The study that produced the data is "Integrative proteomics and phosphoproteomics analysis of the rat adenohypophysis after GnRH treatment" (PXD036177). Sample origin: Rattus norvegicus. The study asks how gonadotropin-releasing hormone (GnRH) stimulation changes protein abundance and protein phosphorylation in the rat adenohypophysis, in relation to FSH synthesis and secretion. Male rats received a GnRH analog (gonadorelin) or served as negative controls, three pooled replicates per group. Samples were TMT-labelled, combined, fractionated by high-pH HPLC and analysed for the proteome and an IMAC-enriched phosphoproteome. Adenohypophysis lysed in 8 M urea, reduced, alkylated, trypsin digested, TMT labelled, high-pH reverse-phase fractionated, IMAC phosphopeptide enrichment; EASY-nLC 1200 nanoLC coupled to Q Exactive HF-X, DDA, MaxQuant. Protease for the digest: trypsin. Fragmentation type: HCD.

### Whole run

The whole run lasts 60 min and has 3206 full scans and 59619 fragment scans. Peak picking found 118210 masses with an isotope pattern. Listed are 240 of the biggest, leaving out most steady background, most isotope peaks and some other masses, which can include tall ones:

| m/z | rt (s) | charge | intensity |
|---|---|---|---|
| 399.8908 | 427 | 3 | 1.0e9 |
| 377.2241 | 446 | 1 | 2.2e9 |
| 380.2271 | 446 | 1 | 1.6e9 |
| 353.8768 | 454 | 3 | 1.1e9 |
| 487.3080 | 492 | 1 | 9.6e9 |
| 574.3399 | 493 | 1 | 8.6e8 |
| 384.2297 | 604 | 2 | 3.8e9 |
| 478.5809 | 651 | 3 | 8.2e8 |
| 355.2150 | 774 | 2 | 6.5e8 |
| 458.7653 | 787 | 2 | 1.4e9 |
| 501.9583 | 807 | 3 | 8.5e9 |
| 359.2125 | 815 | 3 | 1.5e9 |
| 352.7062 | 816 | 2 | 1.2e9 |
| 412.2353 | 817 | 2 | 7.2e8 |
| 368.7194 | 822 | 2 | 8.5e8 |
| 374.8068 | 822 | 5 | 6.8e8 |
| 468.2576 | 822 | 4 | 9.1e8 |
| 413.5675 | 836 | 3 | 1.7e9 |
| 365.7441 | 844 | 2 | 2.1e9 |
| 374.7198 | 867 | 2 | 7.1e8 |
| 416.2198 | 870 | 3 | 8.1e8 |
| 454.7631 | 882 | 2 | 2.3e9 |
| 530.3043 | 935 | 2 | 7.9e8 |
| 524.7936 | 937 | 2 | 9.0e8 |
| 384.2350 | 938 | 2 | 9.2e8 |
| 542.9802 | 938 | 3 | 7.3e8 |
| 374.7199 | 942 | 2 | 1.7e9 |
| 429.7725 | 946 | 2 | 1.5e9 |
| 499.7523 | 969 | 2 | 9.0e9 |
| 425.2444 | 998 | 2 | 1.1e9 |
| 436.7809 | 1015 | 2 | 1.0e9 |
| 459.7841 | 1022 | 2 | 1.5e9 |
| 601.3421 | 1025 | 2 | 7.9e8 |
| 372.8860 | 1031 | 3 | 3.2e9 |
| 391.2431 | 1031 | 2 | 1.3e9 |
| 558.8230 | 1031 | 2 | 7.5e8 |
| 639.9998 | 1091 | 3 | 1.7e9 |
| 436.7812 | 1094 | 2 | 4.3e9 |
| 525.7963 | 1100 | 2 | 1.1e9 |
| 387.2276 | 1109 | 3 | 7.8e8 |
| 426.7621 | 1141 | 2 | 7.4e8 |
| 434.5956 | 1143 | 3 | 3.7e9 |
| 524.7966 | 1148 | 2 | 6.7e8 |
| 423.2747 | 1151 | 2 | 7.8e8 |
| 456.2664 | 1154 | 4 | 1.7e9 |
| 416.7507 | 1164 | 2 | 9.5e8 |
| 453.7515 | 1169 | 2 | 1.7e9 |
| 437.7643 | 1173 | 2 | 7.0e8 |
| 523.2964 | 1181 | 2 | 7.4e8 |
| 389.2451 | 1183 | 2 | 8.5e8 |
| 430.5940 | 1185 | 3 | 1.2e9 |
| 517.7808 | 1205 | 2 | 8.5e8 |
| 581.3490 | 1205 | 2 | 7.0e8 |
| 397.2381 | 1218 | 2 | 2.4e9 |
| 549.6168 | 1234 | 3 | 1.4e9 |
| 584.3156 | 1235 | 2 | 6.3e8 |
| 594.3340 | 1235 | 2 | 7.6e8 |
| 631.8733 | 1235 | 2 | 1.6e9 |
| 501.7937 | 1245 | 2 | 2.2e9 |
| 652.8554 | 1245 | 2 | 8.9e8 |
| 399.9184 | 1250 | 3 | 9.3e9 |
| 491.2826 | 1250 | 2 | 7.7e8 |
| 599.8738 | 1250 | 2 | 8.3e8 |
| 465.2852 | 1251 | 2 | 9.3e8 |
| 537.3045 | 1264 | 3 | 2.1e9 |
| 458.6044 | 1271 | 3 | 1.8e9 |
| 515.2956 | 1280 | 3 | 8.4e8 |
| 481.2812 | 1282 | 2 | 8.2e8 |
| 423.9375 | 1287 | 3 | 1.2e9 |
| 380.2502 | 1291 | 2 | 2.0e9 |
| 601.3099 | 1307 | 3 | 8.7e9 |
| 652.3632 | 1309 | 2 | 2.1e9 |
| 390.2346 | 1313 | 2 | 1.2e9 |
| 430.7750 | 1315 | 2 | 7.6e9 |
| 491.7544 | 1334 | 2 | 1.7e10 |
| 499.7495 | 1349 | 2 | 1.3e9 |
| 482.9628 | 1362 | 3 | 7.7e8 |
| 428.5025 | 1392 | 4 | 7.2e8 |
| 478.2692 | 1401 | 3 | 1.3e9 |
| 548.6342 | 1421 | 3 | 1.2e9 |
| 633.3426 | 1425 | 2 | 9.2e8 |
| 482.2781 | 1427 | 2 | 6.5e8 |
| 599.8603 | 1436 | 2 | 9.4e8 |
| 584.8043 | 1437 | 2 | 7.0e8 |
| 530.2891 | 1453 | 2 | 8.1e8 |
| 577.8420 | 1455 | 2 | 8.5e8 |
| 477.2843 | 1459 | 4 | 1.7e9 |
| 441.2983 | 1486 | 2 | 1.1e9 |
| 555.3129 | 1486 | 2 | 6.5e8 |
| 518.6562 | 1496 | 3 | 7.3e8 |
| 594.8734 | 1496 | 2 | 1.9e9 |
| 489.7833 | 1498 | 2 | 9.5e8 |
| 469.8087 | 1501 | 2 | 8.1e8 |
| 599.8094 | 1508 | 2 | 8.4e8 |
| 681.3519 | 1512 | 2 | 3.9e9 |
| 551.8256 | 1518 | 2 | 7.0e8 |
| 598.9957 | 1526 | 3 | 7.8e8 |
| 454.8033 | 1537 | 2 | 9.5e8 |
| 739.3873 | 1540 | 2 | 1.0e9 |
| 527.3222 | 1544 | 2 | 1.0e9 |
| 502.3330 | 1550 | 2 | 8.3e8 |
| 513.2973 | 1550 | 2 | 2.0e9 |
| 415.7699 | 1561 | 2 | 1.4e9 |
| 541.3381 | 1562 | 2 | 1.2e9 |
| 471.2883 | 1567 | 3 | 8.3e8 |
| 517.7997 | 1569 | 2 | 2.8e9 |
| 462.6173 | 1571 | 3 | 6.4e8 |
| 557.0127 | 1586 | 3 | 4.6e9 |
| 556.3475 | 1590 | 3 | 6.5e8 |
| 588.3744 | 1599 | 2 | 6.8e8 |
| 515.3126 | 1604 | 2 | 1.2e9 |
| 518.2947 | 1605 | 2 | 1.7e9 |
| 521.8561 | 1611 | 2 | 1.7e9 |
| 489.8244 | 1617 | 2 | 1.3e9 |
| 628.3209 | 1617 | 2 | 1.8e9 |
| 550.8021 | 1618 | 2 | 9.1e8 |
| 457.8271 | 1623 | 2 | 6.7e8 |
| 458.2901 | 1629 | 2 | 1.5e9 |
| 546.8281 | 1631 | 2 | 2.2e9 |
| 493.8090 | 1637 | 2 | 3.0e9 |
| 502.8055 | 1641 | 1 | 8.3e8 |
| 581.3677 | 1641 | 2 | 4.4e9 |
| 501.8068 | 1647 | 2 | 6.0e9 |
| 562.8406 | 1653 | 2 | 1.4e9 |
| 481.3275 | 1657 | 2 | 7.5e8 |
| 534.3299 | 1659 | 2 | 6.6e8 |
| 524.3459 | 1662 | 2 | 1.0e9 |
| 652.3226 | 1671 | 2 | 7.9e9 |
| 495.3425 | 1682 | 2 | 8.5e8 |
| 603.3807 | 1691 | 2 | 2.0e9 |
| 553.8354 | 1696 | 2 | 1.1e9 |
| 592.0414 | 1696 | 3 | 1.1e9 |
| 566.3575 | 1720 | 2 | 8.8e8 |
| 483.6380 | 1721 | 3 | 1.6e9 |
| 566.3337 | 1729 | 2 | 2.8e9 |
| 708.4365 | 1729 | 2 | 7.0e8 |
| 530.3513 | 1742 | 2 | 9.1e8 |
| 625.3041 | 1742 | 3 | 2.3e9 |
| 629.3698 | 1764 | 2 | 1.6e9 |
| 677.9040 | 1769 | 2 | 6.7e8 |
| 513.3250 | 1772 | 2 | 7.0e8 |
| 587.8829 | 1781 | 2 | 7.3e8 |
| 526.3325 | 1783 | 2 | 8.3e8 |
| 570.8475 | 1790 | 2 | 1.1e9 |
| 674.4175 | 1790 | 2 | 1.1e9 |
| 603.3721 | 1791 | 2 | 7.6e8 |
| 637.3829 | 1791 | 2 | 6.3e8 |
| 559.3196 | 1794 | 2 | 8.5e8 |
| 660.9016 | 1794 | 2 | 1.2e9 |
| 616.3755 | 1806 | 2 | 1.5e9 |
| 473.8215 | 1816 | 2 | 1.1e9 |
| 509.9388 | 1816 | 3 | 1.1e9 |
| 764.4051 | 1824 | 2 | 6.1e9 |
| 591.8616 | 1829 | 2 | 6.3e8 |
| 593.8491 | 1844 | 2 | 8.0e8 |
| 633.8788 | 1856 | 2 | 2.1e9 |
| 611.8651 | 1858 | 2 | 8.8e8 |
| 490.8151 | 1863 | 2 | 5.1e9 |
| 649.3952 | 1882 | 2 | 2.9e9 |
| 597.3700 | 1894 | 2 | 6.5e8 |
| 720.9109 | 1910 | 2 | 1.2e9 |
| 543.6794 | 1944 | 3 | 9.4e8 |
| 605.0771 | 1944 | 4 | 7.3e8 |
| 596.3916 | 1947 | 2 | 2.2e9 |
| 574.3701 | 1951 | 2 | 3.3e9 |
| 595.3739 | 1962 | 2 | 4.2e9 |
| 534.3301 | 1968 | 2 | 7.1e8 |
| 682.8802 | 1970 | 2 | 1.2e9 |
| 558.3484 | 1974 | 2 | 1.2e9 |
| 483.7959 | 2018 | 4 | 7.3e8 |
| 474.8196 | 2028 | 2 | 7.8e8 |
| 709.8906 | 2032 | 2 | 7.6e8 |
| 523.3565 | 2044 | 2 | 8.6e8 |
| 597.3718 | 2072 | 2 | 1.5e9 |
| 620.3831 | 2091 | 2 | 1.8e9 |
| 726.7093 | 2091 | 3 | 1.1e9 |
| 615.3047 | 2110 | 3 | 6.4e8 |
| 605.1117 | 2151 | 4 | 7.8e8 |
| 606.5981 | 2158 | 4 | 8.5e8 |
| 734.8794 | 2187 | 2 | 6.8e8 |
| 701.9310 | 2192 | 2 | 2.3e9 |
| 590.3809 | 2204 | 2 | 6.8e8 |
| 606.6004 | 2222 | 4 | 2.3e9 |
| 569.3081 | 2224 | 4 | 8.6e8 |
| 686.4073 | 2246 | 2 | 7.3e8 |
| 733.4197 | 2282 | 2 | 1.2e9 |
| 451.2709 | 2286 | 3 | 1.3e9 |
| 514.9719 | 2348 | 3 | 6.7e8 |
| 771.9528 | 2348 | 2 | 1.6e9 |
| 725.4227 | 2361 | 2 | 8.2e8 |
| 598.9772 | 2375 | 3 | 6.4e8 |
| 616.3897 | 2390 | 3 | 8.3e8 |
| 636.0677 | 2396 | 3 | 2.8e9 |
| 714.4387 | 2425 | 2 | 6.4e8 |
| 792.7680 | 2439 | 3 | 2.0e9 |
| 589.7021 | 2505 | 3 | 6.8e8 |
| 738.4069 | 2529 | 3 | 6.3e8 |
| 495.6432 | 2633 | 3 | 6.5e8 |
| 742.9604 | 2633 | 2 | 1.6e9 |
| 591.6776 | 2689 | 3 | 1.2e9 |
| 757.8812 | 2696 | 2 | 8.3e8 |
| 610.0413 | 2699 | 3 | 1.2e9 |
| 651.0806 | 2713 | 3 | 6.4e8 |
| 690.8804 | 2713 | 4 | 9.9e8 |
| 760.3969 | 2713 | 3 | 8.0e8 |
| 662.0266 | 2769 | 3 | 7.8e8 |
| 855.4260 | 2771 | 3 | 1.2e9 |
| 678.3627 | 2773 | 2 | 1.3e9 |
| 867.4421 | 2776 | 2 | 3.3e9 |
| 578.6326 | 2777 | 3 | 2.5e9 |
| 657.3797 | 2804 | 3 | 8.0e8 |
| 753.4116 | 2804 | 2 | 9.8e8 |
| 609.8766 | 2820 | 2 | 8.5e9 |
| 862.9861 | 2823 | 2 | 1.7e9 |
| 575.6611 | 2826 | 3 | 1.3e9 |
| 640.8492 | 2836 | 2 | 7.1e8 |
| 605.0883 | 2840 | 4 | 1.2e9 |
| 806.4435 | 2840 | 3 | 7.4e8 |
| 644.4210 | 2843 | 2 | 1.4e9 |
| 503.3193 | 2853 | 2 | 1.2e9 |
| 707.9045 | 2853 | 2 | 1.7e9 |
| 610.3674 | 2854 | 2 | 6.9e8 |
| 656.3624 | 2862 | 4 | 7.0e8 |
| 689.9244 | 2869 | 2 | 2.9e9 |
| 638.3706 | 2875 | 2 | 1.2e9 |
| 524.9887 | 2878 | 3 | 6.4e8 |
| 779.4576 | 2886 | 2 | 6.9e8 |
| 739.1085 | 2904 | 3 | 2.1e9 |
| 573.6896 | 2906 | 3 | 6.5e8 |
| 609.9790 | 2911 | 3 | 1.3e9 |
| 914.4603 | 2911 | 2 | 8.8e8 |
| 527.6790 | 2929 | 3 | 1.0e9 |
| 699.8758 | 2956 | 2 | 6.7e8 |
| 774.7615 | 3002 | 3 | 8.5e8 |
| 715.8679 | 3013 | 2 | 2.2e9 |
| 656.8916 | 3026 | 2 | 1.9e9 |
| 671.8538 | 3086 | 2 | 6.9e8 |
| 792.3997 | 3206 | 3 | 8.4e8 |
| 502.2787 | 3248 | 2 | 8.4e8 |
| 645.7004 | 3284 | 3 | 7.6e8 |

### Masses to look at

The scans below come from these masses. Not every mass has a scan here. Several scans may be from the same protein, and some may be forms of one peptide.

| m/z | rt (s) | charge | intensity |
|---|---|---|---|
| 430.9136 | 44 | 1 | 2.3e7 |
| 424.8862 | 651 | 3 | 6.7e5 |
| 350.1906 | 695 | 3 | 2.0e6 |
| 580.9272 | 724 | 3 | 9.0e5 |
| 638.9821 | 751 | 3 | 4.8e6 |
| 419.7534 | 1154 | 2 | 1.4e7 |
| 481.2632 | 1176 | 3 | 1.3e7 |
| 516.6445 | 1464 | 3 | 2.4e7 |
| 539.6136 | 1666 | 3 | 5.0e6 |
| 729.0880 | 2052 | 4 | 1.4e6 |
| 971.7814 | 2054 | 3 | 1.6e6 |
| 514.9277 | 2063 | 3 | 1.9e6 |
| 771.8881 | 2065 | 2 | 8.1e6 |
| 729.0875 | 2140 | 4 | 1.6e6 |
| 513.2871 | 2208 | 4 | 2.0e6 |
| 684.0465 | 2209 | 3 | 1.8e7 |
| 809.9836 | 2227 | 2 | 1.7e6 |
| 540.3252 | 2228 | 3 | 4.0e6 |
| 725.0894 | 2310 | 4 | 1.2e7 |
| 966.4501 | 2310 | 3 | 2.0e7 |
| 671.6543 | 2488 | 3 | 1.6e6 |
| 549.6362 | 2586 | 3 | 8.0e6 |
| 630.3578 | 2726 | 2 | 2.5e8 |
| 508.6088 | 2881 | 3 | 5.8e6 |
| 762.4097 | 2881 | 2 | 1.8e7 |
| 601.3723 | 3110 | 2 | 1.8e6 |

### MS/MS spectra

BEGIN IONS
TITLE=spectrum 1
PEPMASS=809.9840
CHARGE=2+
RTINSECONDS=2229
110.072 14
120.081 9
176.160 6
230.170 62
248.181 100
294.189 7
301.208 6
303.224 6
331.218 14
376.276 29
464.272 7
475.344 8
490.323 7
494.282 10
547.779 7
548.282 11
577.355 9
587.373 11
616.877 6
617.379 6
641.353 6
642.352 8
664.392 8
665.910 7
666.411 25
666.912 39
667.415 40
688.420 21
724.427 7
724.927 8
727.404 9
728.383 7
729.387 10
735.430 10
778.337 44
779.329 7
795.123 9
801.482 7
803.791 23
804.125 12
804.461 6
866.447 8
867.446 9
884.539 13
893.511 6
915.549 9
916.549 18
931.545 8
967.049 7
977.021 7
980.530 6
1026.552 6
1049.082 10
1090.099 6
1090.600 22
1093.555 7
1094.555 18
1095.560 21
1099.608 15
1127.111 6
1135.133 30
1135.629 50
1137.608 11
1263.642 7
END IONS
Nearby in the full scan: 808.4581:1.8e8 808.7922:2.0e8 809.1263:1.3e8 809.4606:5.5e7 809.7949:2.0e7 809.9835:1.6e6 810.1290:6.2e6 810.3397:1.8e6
Fragment matches: 230.170 (whole tag), 301.208 (b1), 376.276 (y1), 464.272 (b2), 577.355 (b3), 664.392 (b4), 688.420 (y4), 735.430 (b5), 884.539 (y6), 931.545 (b7)
Proposed peptides:
1. (tmt)-AYLSAPVPNTK(tmt) | 0.90
Source protein: Paladin (Pald1, D3ZCT5)

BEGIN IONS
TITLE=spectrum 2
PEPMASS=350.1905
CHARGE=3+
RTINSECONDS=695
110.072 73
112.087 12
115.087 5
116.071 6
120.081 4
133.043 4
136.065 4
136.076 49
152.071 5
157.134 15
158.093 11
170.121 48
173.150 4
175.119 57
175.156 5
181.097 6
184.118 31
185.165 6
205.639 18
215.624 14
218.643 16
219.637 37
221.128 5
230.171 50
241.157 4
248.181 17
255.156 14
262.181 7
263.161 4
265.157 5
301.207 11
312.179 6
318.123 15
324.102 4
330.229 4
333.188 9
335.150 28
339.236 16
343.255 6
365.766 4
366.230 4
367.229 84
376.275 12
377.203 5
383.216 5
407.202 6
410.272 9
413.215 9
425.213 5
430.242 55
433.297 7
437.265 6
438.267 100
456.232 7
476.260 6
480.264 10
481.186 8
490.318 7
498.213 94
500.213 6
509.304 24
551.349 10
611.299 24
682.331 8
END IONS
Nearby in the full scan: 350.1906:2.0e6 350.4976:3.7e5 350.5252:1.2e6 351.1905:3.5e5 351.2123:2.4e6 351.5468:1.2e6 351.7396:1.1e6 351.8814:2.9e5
Fragment matches: none
Proposed peptides: no confident match

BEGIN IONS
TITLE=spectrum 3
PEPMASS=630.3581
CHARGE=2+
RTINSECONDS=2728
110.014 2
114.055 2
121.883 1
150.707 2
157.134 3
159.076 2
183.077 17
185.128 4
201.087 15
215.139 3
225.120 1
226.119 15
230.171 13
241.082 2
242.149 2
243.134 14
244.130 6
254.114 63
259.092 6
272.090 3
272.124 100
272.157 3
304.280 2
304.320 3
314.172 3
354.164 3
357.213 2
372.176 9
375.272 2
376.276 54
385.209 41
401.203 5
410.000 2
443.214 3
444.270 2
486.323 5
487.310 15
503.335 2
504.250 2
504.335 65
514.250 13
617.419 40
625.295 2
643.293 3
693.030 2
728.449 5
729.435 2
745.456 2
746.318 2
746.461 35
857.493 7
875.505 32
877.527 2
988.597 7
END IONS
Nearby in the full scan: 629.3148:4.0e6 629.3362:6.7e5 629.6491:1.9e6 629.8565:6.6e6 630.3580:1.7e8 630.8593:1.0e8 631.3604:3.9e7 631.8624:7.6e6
Fragment matches: 114.055 (b1), 157.134 (int AL-CO), 159.076 (int SA), 183.077 (b2-H2O), 185.128 (int AL), 201.087 (b2), 215.139 (int LE-CO), 230.171 (whole tag), 241.082 (int EE-H2O), 242.149 (int LQ), 243.134 (int LE), 244.130 (a3), 254.114 (b3-H2O), 259.092 (int EE), 272.124 (b3), 314.172 (int ALE), 354.164 (int LEE-H2O), 357.213 (a4), 372.176 (int LEE), 376.276 (y1), 385.209 (b4), 401.203 (int SALE), 443.214 (int ALEE), 486.323 (y2-H2O), 487.310 (y2-NH3), 504.335 (y2), 514.250 (b5), 617.419 (y3), 643.293 (b6), 728.449 (y4-H2O), 729.435 (y4-NH3), 746.461 (y4), 857.493 (y5-H2O), 875.505 (y5), 988.597 (y6)
Proposed peptides:
1. (ac)-ASALEELQK(tmt) | 0.99
Source protein: Calcyclin-binding protein (Cacybp, Q6AYK6)

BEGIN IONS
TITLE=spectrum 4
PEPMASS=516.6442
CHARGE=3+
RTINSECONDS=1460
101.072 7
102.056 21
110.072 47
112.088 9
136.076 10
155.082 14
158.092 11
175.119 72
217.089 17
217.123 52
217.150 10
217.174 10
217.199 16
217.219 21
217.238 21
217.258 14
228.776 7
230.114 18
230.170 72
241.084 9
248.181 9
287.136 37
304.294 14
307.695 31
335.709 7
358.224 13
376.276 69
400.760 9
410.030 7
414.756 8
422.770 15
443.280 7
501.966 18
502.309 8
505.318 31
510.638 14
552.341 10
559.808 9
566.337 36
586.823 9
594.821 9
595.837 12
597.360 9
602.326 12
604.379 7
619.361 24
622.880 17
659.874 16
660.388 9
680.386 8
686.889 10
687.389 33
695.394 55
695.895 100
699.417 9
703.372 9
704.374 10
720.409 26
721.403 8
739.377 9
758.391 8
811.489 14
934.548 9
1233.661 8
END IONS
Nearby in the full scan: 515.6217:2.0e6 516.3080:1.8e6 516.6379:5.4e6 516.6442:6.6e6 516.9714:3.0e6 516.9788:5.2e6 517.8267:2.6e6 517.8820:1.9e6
Fragment matches: 102.056 (imm E), 112.088 (imm R-NH3), 230.170 (whole tag), 307.695 (b3++), 376.276 (y1), 505.318 (y2), 510.638 (p-H2O+++), 586.823 (b8++), 594.821 (y8-NH3++), 597.360 (b3-NH3), 619.361 (y3), 720.409 (y4), 811.489 (b5-NH3), 934.548 (y6)
Proposed peptides:
1. (tmt)-LRDTLTNEK(tmt) | 0.99
Source protein: Calcyclin-binding protein (Cacybp, Q6AYK6)

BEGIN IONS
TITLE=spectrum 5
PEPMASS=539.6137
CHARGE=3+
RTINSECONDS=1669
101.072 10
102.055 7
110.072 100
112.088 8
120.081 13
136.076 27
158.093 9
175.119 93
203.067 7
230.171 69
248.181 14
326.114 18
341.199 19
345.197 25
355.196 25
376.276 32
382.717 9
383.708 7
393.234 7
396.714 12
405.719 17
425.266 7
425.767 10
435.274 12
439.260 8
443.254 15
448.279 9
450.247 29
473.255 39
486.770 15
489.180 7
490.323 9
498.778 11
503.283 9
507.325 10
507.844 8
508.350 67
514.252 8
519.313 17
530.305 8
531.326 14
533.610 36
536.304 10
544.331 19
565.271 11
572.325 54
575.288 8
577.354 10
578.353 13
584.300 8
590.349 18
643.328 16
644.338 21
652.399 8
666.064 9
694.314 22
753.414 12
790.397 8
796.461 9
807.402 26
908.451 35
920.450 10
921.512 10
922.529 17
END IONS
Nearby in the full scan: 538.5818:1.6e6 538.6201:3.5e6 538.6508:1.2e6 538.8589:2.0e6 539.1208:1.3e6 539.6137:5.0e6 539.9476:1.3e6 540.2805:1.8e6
Fragment matches: 101.072 (imm Q), 102.055 (imm E), 110.072 (imm H), 112.088 (imm R-NH3), 120.081 (imm F), 158.093 (y1-NH3), 175.119 (y1), 230.171 (whole tag), 345.197 (b1), 355.196 (b4++), 396.714 (b5-H2O++), 405.719 (b5++), 450.247 (y3), 473.255 (b2), 514.252 (y8-H2O++), 533.610 (p-H2O+++), 544.331 (a3), 565.271 (y4), 572.325 (b3), 575.288 (b8-H2O++), 584.300 (b8++), 694.314 (y5), 807.402 (y6), 908.451 (y7)
Proposed peptides:
1. (tmt)-N(deam)QVHTLEDFQR | 0.98
Source protein: 3-hydroxyacyl-CoA dehydrogenase type-2 (Hsd17b10, O70351)

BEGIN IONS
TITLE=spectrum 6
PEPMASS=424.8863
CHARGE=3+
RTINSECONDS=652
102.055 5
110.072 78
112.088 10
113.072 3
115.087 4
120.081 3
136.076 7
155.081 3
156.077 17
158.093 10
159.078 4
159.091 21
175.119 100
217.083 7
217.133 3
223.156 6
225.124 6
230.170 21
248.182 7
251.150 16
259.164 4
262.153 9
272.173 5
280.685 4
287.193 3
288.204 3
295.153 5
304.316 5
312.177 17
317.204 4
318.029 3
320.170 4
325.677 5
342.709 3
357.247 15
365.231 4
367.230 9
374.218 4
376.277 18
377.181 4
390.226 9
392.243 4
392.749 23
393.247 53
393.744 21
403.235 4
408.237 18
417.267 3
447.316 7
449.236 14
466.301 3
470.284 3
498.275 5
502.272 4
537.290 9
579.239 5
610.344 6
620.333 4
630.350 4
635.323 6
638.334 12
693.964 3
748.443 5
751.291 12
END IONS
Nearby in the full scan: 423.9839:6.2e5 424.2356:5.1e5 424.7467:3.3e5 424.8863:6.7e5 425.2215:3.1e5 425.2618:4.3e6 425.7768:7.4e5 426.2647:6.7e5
Fragment matches: 110.072 (imm H), 112.088 (imm R-NH3), 136.076 (imm Y), 158.093 (y1-NH3), 159.078 (int GT), 159.091 (imm W), 175.119 (y1), 225.124 (y3++), 230.170 (whole tag), 295.153 (y2-NH3), 312.177 (y2), 317.204 (b1), 449.236 (y3), 537.290 (b3), 610.344 (a4), 620.333 (b4-H2O), 635.323 (y4), 638.334 (b4)
Proposed peptides:
1. (tmt)-SYGTWHHR | 0.99
Source protein: Geranylgeranyl transferase type-2 subunit alpha (Rabggta, Q08602)

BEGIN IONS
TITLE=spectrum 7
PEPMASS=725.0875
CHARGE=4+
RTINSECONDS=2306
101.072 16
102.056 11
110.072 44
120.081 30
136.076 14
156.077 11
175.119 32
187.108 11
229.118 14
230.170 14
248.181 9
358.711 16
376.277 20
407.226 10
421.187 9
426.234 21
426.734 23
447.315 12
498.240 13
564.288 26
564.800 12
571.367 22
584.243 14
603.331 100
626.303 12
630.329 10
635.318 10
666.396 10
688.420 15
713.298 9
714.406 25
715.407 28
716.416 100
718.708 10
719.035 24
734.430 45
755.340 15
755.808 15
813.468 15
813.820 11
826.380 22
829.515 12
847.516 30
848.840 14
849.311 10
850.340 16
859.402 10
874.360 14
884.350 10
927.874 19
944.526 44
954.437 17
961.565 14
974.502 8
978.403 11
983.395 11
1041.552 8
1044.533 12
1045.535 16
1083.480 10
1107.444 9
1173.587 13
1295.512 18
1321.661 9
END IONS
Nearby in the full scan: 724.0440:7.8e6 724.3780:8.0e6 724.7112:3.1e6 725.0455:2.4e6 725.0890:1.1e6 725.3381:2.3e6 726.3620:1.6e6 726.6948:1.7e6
Fragment matches: 101.072 (imm Q), 102.056 (imm E), 110.072 (imm H), 136.076 (imm Y), 175.119 (y1), 187.108 (int VS), 229.118 (int ID), 230.170 (whole tag), 421.187 (y3), 584.243 (y4), 603.331 (b4), 688.420 (a5), 713.298 (y5), 716.416 (b5), 755.808 (y12++), 848.840 (y14++), 884.350 (y15++), 927.874 (y16++), 944.526 (b7), 978.403 (y7), 1107.444 (y8), 1295.512 (y10)
Proposed peptides:
1. (tmt)-TASNIIDVSAADSQGMEQHEYMDR | 0.99
Source protein: Ragulator complex protein LAMTOR1 (Lamtor1, Q6P791)

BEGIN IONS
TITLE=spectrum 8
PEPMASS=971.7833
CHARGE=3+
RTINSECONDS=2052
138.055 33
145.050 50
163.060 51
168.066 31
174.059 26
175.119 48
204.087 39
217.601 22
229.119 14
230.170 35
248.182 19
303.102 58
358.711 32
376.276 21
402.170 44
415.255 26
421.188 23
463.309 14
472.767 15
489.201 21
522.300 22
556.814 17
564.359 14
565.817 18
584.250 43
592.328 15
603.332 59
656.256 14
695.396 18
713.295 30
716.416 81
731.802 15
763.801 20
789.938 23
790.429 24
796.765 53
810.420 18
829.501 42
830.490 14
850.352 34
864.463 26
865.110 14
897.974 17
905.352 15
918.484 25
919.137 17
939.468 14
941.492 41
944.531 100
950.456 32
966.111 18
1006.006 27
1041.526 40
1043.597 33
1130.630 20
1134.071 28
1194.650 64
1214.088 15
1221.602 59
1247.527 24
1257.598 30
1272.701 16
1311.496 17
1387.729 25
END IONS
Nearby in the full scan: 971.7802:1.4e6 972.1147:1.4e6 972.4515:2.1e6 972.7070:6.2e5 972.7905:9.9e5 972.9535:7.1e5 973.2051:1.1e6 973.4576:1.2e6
Against scan 7, the neutral mass is about 16.01 Da heavier. The peaks in common include scan 7's b4, b5, b7, y1, y3, y4 and y5. Moved by the same mass, divided by the ion's charge: that scan's y12++ to 763.801.
Fragment matches: 175.119 (y1), 230.170 (whole tag), 421.188 (y3), 584.250 (y4), 603.332 (b4), 656.256 (y10++), 713.295 (y5), 716.416 (b5), 731.802 (y12-CH4SO++), 763.801 (y12++), 829.501 (b6), 850.352 (y6), 944.531 (b7), 966.111 (p-NH3+++), 1043.597 (b8), 1130.630 (b9), 1247.527 (y22-H2O++), 1272.701 (b11), 1387.729 (b12)
Proposed peptides:
1. (tmt)-TASNIIDVSAADSQGM(ox)EQHEYMDR | 0.99
Source protein: Ragulator complex protein LAMTOR1 (Lamtor1, Q6P791)

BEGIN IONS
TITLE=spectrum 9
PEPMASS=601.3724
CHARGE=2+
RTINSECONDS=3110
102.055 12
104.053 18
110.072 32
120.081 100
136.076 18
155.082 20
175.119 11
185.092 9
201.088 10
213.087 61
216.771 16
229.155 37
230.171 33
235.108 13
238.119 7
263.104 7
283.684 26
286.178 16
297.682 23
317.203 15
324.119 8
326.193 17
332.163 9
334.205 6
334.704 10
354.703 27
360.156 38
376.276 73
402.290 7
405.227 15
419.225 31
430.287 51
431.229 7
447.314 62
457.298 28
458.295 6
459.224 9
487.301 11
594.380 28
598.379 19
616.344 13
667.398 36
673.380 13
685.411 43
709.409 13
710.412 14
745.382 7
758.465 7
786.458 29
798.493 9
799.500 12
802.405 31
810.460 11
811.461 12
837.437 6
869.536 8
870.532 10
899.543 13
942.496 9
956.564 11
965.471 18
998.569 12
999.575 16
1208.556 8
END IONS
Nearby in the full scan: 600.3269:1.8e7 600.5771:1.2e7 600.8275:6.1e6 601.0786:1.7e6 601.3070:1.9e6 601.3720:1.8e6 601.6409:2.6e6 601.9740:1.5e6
Fragment matches: 175.119 (y1), 317.203 (b1), 673.380 (b4), 758.465 (a5), 786.458 (b5), 899.543 (b6)
Proposed peptides:
1. (tmt)-SVWALLQR | 0.70
Source protein: Divergent protein kinase domain 1B (Dipk1b, Q5FVL3), if the peptide is right

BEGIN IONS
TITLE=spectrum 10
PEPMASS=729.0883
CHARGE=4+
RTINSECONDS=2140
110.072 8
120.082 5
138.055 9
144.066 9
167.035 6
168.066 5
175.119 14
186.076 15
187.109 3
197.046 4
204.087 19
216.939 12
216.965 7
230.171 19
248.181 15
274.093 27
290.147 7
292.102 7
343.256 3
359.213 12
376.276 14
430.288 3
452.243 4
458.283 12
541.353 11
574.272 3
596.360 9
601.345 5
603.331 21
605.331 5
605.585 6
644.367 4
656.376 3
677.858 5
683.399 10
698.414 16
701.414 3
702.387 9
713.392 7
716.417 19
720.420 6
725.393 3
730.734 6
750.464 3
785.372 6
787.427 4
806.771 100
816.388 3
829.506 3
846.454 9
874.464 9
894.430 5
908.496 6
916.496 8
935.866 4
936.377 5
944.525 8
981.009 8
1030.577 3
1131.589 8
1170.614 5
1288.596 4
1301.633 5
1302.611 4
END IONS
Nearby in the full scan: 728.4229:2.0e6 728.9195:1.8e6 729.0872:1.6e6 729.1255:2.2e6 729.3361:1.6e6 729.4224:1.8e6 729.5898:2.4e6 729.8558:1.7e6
Same neutral mass as scan 8, in a different charge state. Recurring here: scan 8's b4, b5, b6, b7 and y1.
Fragment matches: 110.072 (imm H), 175.119 (y1), 230.171 (whole tag), 290.147 (y2), 603.331 (b4), 698.414 (b5-H2O), 716.417 (b5), 829.506 (b6), 935.866 (y16++), 944.525 (b7)
Proposed peptides:
1. (tmt)-TASNIIDVSAADSQGM(ox)EQHEYMDR | 0.55
2. (tmt)-TASNIIDVSAADSQGMEQHEYM(ox)DR | 0.35
Source protein: Ragulator complex protein LAMTOR1 (Lamtor1, Q6P791)

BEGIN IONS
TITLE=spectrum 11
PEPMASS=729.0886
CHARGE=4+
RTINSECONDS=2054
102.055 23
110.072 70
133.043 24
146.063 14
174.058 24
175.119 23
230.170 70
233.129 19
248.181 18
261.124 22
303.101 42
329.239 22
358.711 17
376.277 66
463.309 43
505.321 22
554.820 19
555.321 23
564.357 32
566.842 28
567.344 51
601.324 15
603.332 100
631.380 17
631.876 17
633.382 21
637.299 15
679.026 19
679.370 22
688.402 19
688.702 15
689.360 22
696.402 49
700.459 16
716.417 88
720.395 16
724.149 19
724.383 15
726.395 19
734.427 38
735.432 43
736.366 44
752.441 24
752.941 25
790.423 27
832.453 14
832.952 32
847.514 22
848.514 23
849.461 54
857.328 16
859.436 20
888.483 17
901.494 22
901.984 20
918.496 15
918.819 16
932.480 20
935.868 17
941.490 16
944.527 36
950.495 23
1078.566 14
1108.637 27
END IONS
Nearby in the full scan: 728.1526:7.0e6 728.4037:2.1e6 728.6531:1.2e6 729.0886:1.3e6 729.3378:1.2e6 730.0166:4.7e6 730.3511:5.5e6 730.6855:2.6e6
Fragment matches: 102.055 (imm E), 110.072 (imm H), 175.119 (y1), 230.170 (whole tag), 603.332 (b4), 716.417 (b5), 935.868 (y16++), 944.527 (b7)
Proposed peptides:
1. (tmt)-TASNIIDVSAADSQGMEQHEYM(ox)DR | 0.35
2. (tmt)-TASNIIDVSAADSQGM(ox)EQHEYMDR | 0.25
Source protein: Ragulator complex protein LAMTOR1 (Lamtor1, Q6P791), if the peptide is right

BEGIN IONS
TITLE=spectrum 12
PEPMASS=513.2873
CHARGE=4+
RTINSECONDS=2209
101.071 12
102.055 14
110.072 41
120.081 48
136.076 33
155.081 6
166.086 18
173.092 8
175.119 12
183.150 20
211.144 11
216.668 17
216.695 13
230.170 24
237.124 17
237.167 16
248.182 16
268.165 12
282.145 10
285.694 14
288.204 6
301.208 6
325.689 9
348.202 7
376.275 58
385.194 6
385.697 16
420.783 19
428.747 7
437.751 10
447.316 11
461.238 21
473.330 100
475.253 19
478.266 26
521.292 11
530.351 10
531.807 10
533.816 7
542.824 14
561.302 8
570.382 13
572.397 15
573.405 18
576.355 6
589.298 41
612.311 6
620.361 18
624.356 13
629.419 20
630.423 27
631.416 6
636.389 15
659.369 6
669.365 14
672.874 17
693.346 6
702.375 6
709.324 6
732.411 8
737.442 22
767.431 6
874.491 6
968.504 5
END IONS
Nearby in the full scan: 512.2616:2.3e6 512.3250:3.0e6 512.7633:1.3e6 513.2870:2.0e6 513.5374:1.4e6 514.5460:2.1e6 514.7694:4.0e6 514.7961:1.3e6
Fragment matches: 101.071 (imm Q), 110.072 (imm H), 136.076 (imm Y), 183.150 (int PL-CO), 211.144 (int PL), 230.170 (whole tag), 237.167 (y2++), 301.208 (b1), 348.202 (int PLH), 376.275 (y1), 428.747 (y5-H2O++), 437.751 (y5++), 461.238 (b2), 473.330 (y2), 475.253 (int LTYP), 533.816 (y7-H2O++), 542.824 (y7++), 561.302 (a3), 589.298 (b3), 612.311 (int PLHTY), 624.356 (y8++), 636.389 (y3), 702.375 (b4), 737.442 (y4), 874.491 (y5)
Proposed peptides:
1. (tmt)-AC(cam)QLTYPLHTYPK(tmt) | 0.99
Source protein: Transmembrane protein 59 (Tmem59, D3ZTP3)

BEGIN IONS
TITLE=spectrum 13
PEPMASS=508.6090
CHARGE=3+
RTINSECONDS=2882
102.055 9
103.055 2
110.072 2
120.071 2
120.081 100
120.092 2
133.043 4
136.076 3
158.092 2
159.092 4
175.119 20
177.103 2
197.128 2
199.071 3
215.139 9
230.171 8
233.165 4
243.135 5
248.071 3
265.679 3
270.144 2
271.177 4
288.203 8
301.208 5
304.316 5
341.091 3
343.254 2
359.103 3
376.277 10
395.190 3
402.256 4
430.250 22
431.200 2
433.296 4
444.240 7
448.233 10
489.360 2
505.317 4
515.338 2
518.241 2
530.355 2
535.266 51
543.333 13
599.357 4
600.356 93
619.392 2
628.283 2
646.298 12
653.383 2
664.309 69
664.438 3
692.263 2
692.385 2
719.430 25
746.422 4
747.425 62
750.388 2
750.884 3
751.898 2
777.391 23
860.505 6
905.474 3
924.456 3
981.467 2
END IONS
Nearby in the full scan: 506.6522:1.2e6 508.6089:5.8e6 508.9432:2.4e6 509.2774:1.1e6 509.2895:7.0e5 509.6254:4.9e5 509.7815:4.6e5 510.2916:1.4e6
Fragment matches: 102.055 (imm E), 120.081 (imm F), 133.043 (imm C(cam)), 158.092 (y1-NH3), 175.119 (y1), 215.139 (int EL-CO), 230.171 (whole tag), 243.135 (int EL), 248.071 (int SC(cam)), 271.177 (y2-NH3), 288.203 (y2), 301.208 (b1), 402.256 (a2), 430.250 (b2), 448.233 (y3), 515.338 (a3), 518.241 (y4-NH3), 535.266 (y4), 543.333 (b3), 600.356 (b4), 646.298 (y5-H2O), 664.309 (y5), 719.430 (a5), 747.425 (b5), 777.391 (y6), 860.505 (b6), 924.456 (y7)
Proposed peptides:
1. (tmt)-AELGFLESC(cam)LR | 0.99
Source protein: Geranylgeranyl transferase type-2 subunit alpha (Rabggta, Q08602)

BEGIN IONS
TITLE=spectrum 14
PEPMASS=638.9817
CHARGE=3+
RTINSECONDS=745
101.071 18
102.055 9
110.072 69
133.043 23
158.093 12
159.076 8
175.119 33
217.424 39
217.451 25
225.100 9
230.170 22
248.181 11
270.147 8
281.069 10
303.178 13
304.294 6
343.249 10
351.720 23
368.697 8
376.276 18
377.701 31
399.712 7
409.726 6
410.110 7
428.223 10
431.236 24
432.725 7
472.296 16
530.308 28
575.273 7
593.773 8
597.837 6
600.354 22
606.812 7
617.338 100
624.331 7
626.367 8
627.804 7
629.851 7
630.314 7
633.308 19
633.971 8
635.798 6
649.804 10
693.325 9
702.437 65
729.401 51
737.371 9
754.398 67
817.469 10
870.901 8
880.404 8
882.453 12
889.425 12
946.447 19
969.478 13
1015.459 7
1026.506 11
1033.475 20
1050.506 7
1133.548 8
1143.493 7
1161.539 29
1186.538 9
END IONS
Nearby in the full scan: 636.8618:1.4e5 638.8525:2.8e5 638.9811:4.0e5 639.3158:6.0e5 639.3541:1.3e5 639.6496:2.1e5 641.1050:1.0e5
Fragment matches: 101.071 (imm Q), 102.055 (imm E), 110.072 (imm H), 133.043 (imm C(cam)), 158.093 (y1-NH3), 175.119 (y1), 225.100 (int HS), 230.170 (whole tag), 303.178 (y2), 343.249 (b1), 368.697 (y6-H2O++), 377.701 (y6++), 431.236 (y3), 432.725 (y7-H2O++), 472.296 (b2), 530.308 (y4), 593.773 (y10++), 600.354 (b3), 617.338 (y5), 633.308 (p-NH3+++), 649.804 (b9++), 693.325 (b10++), 729.401 (b4), 737.371 (y6-NH3), 754.398 (y6), 870.901 (b13++), 882.453 (y7), 889.425 (b5), 946.447 (b6), 969.478 (y8), 1015.459 (b7-H2O), 1026.506 (y9), 1033.475 (b7), 1133.548 (a8), 1161.539 (b8), 1186.538 (y10)
Proposed peptides:
1. (tmt)-LEQEC(cam)GSQHSVQQR | 0.99
Source protein: Paladin (Pald1, D3ZCT5)

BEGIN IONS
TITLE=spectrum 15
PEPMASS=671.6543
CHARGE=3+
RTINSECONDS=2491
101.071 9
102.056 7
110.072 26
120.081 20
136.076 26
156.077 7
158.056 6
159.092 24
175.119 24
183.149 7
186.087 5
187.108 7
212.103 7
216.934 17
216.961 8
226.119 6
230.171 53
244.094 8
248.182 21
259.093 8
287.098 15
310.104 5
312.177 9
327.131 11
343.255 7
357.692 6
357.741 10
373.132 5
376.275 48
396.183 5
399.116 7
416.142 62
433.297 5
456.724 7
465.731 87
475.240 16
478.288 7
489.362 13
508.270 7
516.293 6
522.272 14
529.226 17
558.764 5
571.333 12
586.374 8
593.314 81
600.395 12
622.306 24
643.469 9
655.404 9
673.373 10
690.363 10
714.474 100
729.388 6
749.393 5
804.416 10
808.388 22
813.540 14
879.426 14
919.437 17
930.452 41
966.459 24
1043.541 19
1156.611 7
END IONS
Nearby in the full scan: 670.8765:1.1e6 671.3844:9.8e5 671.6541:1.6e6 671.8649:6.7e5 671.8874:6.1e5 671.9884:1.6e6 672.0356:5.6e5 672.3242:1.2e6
Fragment matches: 101.071 (imm Q), 110.072 (imm H), 120.081 (imm F), 136.076 (imm Y), 159.092 (imm W), 175.119 (y1), 230.171 (whole tag), 312.177 (y2), 327.131 (int DPN), 396.183 (y5-NH3++), 475.240 (y3), 478.288 (b2), 593.314 (b3), 622.306 (y4), 690.363 (b4), 804.416 (b5), 808.388 (y5), 879.426 (y6), 919.437 (b6), 966.459 (y7)
Proposed peptides:
1. (tmt)-FTDPNDQSAWFYHR | 0.99
Source protein: Geranylgeranyl transferase type-2 subunit alpha (Rabggta, Q08602)

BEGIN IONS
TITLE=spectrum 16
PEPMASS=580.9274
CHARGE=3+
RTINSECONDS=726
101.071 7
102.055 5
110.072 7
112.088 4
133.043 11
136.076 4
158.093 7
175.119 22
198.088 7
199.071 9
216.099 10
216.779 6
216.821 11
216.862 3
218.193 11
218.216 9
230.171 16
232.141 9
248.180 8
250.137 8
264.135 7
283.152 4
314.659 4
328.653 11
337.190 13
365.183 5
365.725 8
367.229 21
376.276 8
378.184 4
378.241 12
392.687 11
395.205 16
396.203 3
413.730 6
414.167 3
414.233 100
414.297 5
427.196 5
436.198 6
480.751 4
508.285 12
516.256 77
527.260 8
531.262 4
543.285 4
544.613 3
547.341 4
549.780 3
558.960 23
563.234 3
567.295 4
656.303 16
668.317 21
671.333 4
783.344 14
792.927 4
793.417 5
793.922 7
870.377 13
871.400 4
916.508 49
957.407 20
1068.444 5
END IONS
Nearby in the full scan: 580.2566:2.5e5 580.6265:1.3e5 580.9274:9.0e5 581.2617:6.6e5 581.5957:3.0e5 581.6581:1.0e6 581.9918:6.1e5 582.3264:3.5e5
Fragment matches: 101.071 (imm Q), 102.055 (imm E), 110.072 (imm H), 112.088 (imm R-NH3), 133.043 (imm C(cam)), 136.076 (imm Y), 158.093 (y1-NH3), 175.119 (y1), 230.171 (whole tag), 232.141 (y2), 264.135 (b2++), 328.653 (b3++), 367.229 (b1), 378.184 (y3-NH3), 392.687 (b4++), 395.205 (y3), 427.196 (b5-H2O++), 436.198 (b5++), 508.285 (y4), 527.260 (b2), 656.303 (b3), 668.317 (y5), 783.344 (y6), 870.377 (y7), 871.400 (b5), 957.407 (y8), 1068.444 (y9-NH3)
Proposed peptides:
1. (tmt)-HC(cam)EQSSDC(cam)IYGR | 0.99
Source protein: Divergent protein kinase domain 1B (Dipk1b, Q5FVL3)

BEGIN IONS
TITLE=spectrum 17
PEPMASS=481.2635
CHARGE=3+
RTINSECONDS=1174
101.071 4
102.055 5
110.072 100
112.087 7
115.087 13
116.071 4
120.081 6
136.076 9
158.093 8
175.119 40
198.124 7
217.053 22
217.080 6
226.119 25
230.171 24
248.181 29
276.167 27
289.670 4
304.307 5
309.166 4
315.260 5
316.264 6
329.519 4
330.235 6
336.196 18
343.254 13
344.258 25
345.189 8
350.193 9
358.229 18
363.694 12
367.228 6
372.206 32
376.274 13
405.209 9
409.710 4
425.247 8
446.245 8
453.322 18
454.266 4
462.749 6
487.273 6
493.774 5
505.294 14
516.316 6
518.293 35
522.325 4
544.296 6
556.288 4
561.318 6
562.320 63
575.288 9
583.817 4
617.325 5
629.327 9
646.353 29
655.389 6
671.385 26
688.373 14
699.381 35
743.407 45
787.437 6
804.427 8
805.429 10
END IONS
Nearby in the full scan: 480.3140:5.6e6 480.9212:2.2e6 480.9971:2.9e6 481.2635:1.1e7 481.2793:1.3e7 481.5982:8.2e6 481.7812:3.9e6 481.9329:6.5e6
Fragment matches: 101.071 (imm Q), 102.055 (imm E), 110.072 (imm H), 112.087 (imm R-NH3), 120.081 (imm F), 158.093 (y1-NH3), 175.119 (y1), 198.124 (int PQ-CO), 226.119 (int PQ), 230.171 (whole tag), 276.167 (y2), 330.235 (a1), 350.193 (b4++), 358.229 (b1), 363.694 (y6-NH3++), 372.206 (y6++), 405.209 (y3), 462.749 (b6++), 505.294 (b2), 518.293 (y4), 562.320 (b3), 583.817 (b8++), 629.327 (y5-NH3), 646.353 (y5), 671.385 (a4), 699.381 (b4), 743.407 (y6)
Proposed peptides:
1. (tmt)-QFGHPQIETR | 0.99
Source protein: Spectrin beta chain (LOC314251, A6HCB4)

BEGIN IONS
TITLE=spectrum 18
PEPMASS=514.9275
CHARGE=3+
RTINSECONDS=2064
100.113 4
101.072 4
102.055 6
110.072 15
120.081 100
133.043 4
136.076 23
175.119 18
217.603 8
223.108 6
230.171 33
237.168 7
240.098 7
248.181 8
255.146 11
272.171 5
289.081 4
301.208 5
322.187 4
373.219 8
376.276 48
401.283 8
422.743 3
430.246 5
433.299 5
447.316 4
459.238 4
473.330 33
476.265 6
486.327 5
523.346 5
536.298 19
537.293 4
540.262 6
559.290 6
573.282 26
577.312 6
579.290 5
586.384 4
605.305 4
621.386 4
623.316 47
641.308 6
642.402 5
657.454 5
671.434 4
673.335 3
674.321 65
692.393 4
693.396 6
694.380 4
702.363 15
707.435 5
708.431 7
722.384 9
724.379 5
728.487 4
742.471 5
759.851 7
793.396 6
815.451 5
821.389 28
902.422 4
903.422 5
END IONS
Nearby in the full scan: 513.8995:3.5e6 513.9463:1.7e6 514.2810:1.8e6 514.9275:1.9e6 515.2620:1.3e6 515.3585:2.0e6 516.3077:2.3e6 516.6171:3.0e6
Fragment matches: 102.055 (imm E), 120.081 (imm F), 136.076 (imm Y), 175.119 (y1), 230.171 (whole tag), 255.146 (y2-NH3), 272.171 (y2), 301.208 (b1), 373.219 (y3), 430.246 (b2), 559.290 (b3), 605.305 (y5-H2O), 623.316 (y5), 674.321 (b4), 722.384 (y6), 793.396 (a5), 821.389 (b5)
Proposed peptides:
1. (tmt)-AEEDFVSYTPR | 0.99
Source protein: Paladin (Pald1, D3ZCT5)

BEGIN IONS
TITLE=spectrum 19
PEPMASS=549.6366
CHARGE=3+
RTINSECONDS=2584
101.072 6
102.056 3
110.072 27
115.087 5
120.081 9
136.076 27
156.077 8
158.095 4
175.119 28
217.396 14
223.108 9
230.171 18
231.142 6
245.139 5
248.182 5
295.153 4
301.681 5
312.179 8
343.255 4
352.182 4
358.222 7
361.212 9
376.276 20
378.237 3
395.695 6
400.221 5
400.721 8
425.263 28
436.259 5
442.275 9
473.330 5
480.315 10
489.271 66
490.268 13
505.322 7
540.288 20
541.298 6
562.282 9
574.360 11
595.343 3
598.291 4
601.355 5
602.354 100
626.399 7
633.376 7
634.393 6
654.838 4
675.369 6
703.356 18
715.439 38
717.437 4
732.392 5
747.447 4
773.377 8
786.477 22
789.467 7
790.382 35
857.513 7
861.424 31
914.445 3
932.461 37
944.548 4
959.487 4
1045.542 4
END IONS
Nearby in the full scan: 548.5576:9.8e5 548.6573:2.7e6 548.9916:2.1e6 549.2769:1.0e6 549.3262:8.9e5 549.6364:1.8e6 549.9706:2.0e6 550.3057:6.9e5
Fragment matches: 101.072 (imm Q), 110.072 (imm H), 136.076 (imm Y), 158.095 (y1-NH3), 175.119 (y1), 230.171 (whole tag), 295.153 (y2-NH3), 312.179 (y2), 352.182 (y5++), 361.212 (b1), 395.695 (y6++), 425.263 (y3), 489.271 (b2), 540.288 (y4), 574.360 (a3), 602.354 (b3), 703.356 (y5), 715.439 (b4), 786.477 (b5), 790.382 (y6), 857.513 (b6), 861.424 (y7), 914.445 (y8-H2O), 932.461 (y8), 944.548 (b7), 1045.542 (y9)
Proposed peptides:
1. (tmt)-MQLLAASYDLHR | 0.99
Source protein: Spectrin beta chain (LOC314251, A6HCB4)

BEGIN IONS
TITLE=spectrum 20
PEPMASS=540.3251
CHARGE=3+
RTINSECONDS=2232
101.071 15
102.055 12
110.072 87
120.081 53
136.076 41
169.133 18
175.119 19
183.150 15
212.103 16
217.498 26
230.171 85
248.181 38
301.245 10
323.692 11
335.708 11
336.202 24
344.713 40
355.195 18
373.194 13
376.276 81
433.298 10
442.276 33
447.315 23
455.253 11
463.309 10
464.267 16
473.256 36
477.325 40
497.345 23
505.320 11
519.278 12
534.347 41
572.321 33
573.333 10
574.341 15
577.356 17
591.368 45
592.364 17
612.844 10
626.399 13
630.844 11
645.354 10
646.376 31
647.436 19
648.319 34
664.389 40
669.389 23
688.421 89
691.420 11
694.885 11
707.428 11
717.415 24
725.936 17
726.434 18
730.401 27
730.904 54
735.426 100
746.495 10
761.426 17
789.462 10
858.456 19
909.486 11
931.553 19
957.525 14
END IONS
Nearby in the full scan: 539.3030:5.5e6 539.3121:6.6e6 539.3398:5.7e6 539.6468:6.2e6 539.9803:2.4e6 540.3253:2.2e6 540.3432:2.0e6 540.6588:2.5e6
The same neutral mass as scan 1, at another charge and at about the same time. Shared peaks include scan 1's b2, b3, b4, b5, b7, y1 and y4.
Fragment matches: 136.076 (imm Y), 230.171 (whole tag), 335.708 (y4-H2O++), 336.202 (y4-NH3++), 344.713 (y4++), 355.195 (int SAPV), 376.276 (y1), 464.267 (b2), 477.325 (y2), 574.341 (y3-NH3), 577.356 (b3), 591.368 (y3), 646.376 (b4-H2O), 664.389 (b4), 688.421 (y4), 707.428 (a5), 717.415 (b5-H2O), 735.426 (b5), 931.553 (b7)
Proposed peptides:
1. (tmt)-AYLSAPVPNTK(tmt) | 0.99
Source protein: Paladin (Pald1, D3ZCT5)

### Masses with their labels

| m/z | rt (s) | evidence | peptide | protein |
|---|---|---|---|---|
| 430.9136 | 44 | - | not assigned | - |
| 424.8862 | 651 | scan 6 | (tmt)-SYGTWHHR | Rabggta |
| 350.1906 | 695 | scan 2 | not assigned | - |
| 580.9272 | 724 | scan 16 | (tmt)-HC(cam)EQSSDC(cam)IYGR | Dipk1b |
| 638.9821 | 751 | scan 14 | (tmt)-LEQEC(cam)GSQHSVQQR | Pald1 |
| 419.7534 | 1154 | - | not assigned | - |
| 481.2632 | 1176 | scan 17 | (tmt)-QFGHPQIETR | Spectrin beta chain (A6HCB4) |
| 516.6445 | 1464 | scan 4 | (tmt)-LRDTLTNEK(tmt) | Cacybp |
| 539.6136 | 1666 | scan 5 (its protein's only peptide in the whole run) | (tmt)-N(deam)QVHTLEDFQR | Hsd17b10 (rests on one peptide) |
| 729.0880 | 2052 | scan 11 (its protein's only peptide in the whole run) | (tmt)-TASNIIDVSAADSQGMEQHEYM(ox)DR (only a guess) | Lamtor1, if the peptide is right (rests on one peptide) |
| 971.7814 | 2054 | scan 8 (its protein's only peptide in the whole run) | (tmt)-TASNIIDVSAADSQGM(ox)EQHEYMDR | Lamtor1 (rests on one peptide) |
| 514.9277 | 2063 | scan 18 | (tmt)-AEEDFVSYTPR | Pald1 |
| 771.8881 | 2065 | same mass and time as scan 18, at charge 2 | (tmt)-AEEDFVSYTPR | Pald1 |
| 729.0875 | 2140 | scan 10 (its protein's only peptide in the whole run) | (tmt)-TASNIIDVSAADSQGM(ox)EQHEYMDR (site uncertain) | Lamtor1 (rests on one peptide) |
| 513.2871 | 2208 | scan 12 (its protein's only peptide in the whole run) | (tmt)-AC(cam)QLTYPLHTYPK(tmt) | Tmem59 (rests on one peptide) |
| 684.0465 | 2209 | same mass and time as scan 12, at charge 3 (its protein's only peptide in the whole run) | (tmt)-AC(cam)QLTYPLHTYPK(tmt) | Tmem59 (rests on one peptide) |
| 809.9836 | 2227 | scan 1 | (tmt)-AYLSAPVPNTK(tmt) | Pald1 |
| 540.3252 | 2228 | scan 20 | (tmt)-AYLSAPVPNTK(tmt) | Pald1 |
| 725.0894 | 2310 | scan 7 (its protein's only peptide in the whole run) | (tmt)-TASNIIDVSAADSQGMEQHEYMDR | Lamtor1 (rests on one peptide) |
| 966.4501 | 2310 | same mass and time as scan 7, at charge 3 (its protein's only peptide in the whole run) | (tmt)-TASNIIDVSAADSQGMEQHEYMDR | Lamtor1 (rests on one peptide) |
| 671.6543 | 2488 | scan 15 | (tmt)-FTDPNDQSAWFYHR | Rabggta |
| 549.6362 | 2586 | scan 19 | (tmt)-MQLLAASYDLHR | Spectrin beta chain (A6HCB4) |
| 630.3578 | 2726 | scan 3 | (ac)-ASALEELQK(tmt) | Cacybp |
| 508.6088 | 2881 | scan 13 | (tmt)-AELGFLESC(cam)LR | Rabggta |
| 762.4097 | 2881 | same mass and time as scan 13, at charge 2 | (tmt)-AELGFLESC(cam)LR | Rabggta |
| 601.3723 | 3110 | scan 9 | (tmt)-SVWALLQR (uncertain) | Dipk1b, if the peptide is right |

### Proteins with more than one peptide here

- Scans 1, 14, 18 and 20: 3 peptides of Paladin (Pald1, D3ZCT5). These scans cover residues 174-184, 408-421 and 584-594 of its 857 residues.
- Scans 3 and 4: 2 peptides of Calcyclin-binding protein (Cacybp, Q6AYK6). These scans cover residues 2-10 and 27-35 of its 229 residues.
- Scans 6, 13 and 15: 3 peptides of Geranylgeranyl transferase type-2 subunit alpha (Rabggta, Q08602). These scans cover residues 91-101, 106-113 and 220-233 of its 567 residues.
- Scans 17 and 19: 2 peptides of Spectrin beta chain (LOC314251, A6HCB4). These scans cover residues 708-717 and 1800-1811 of its 2347 residues.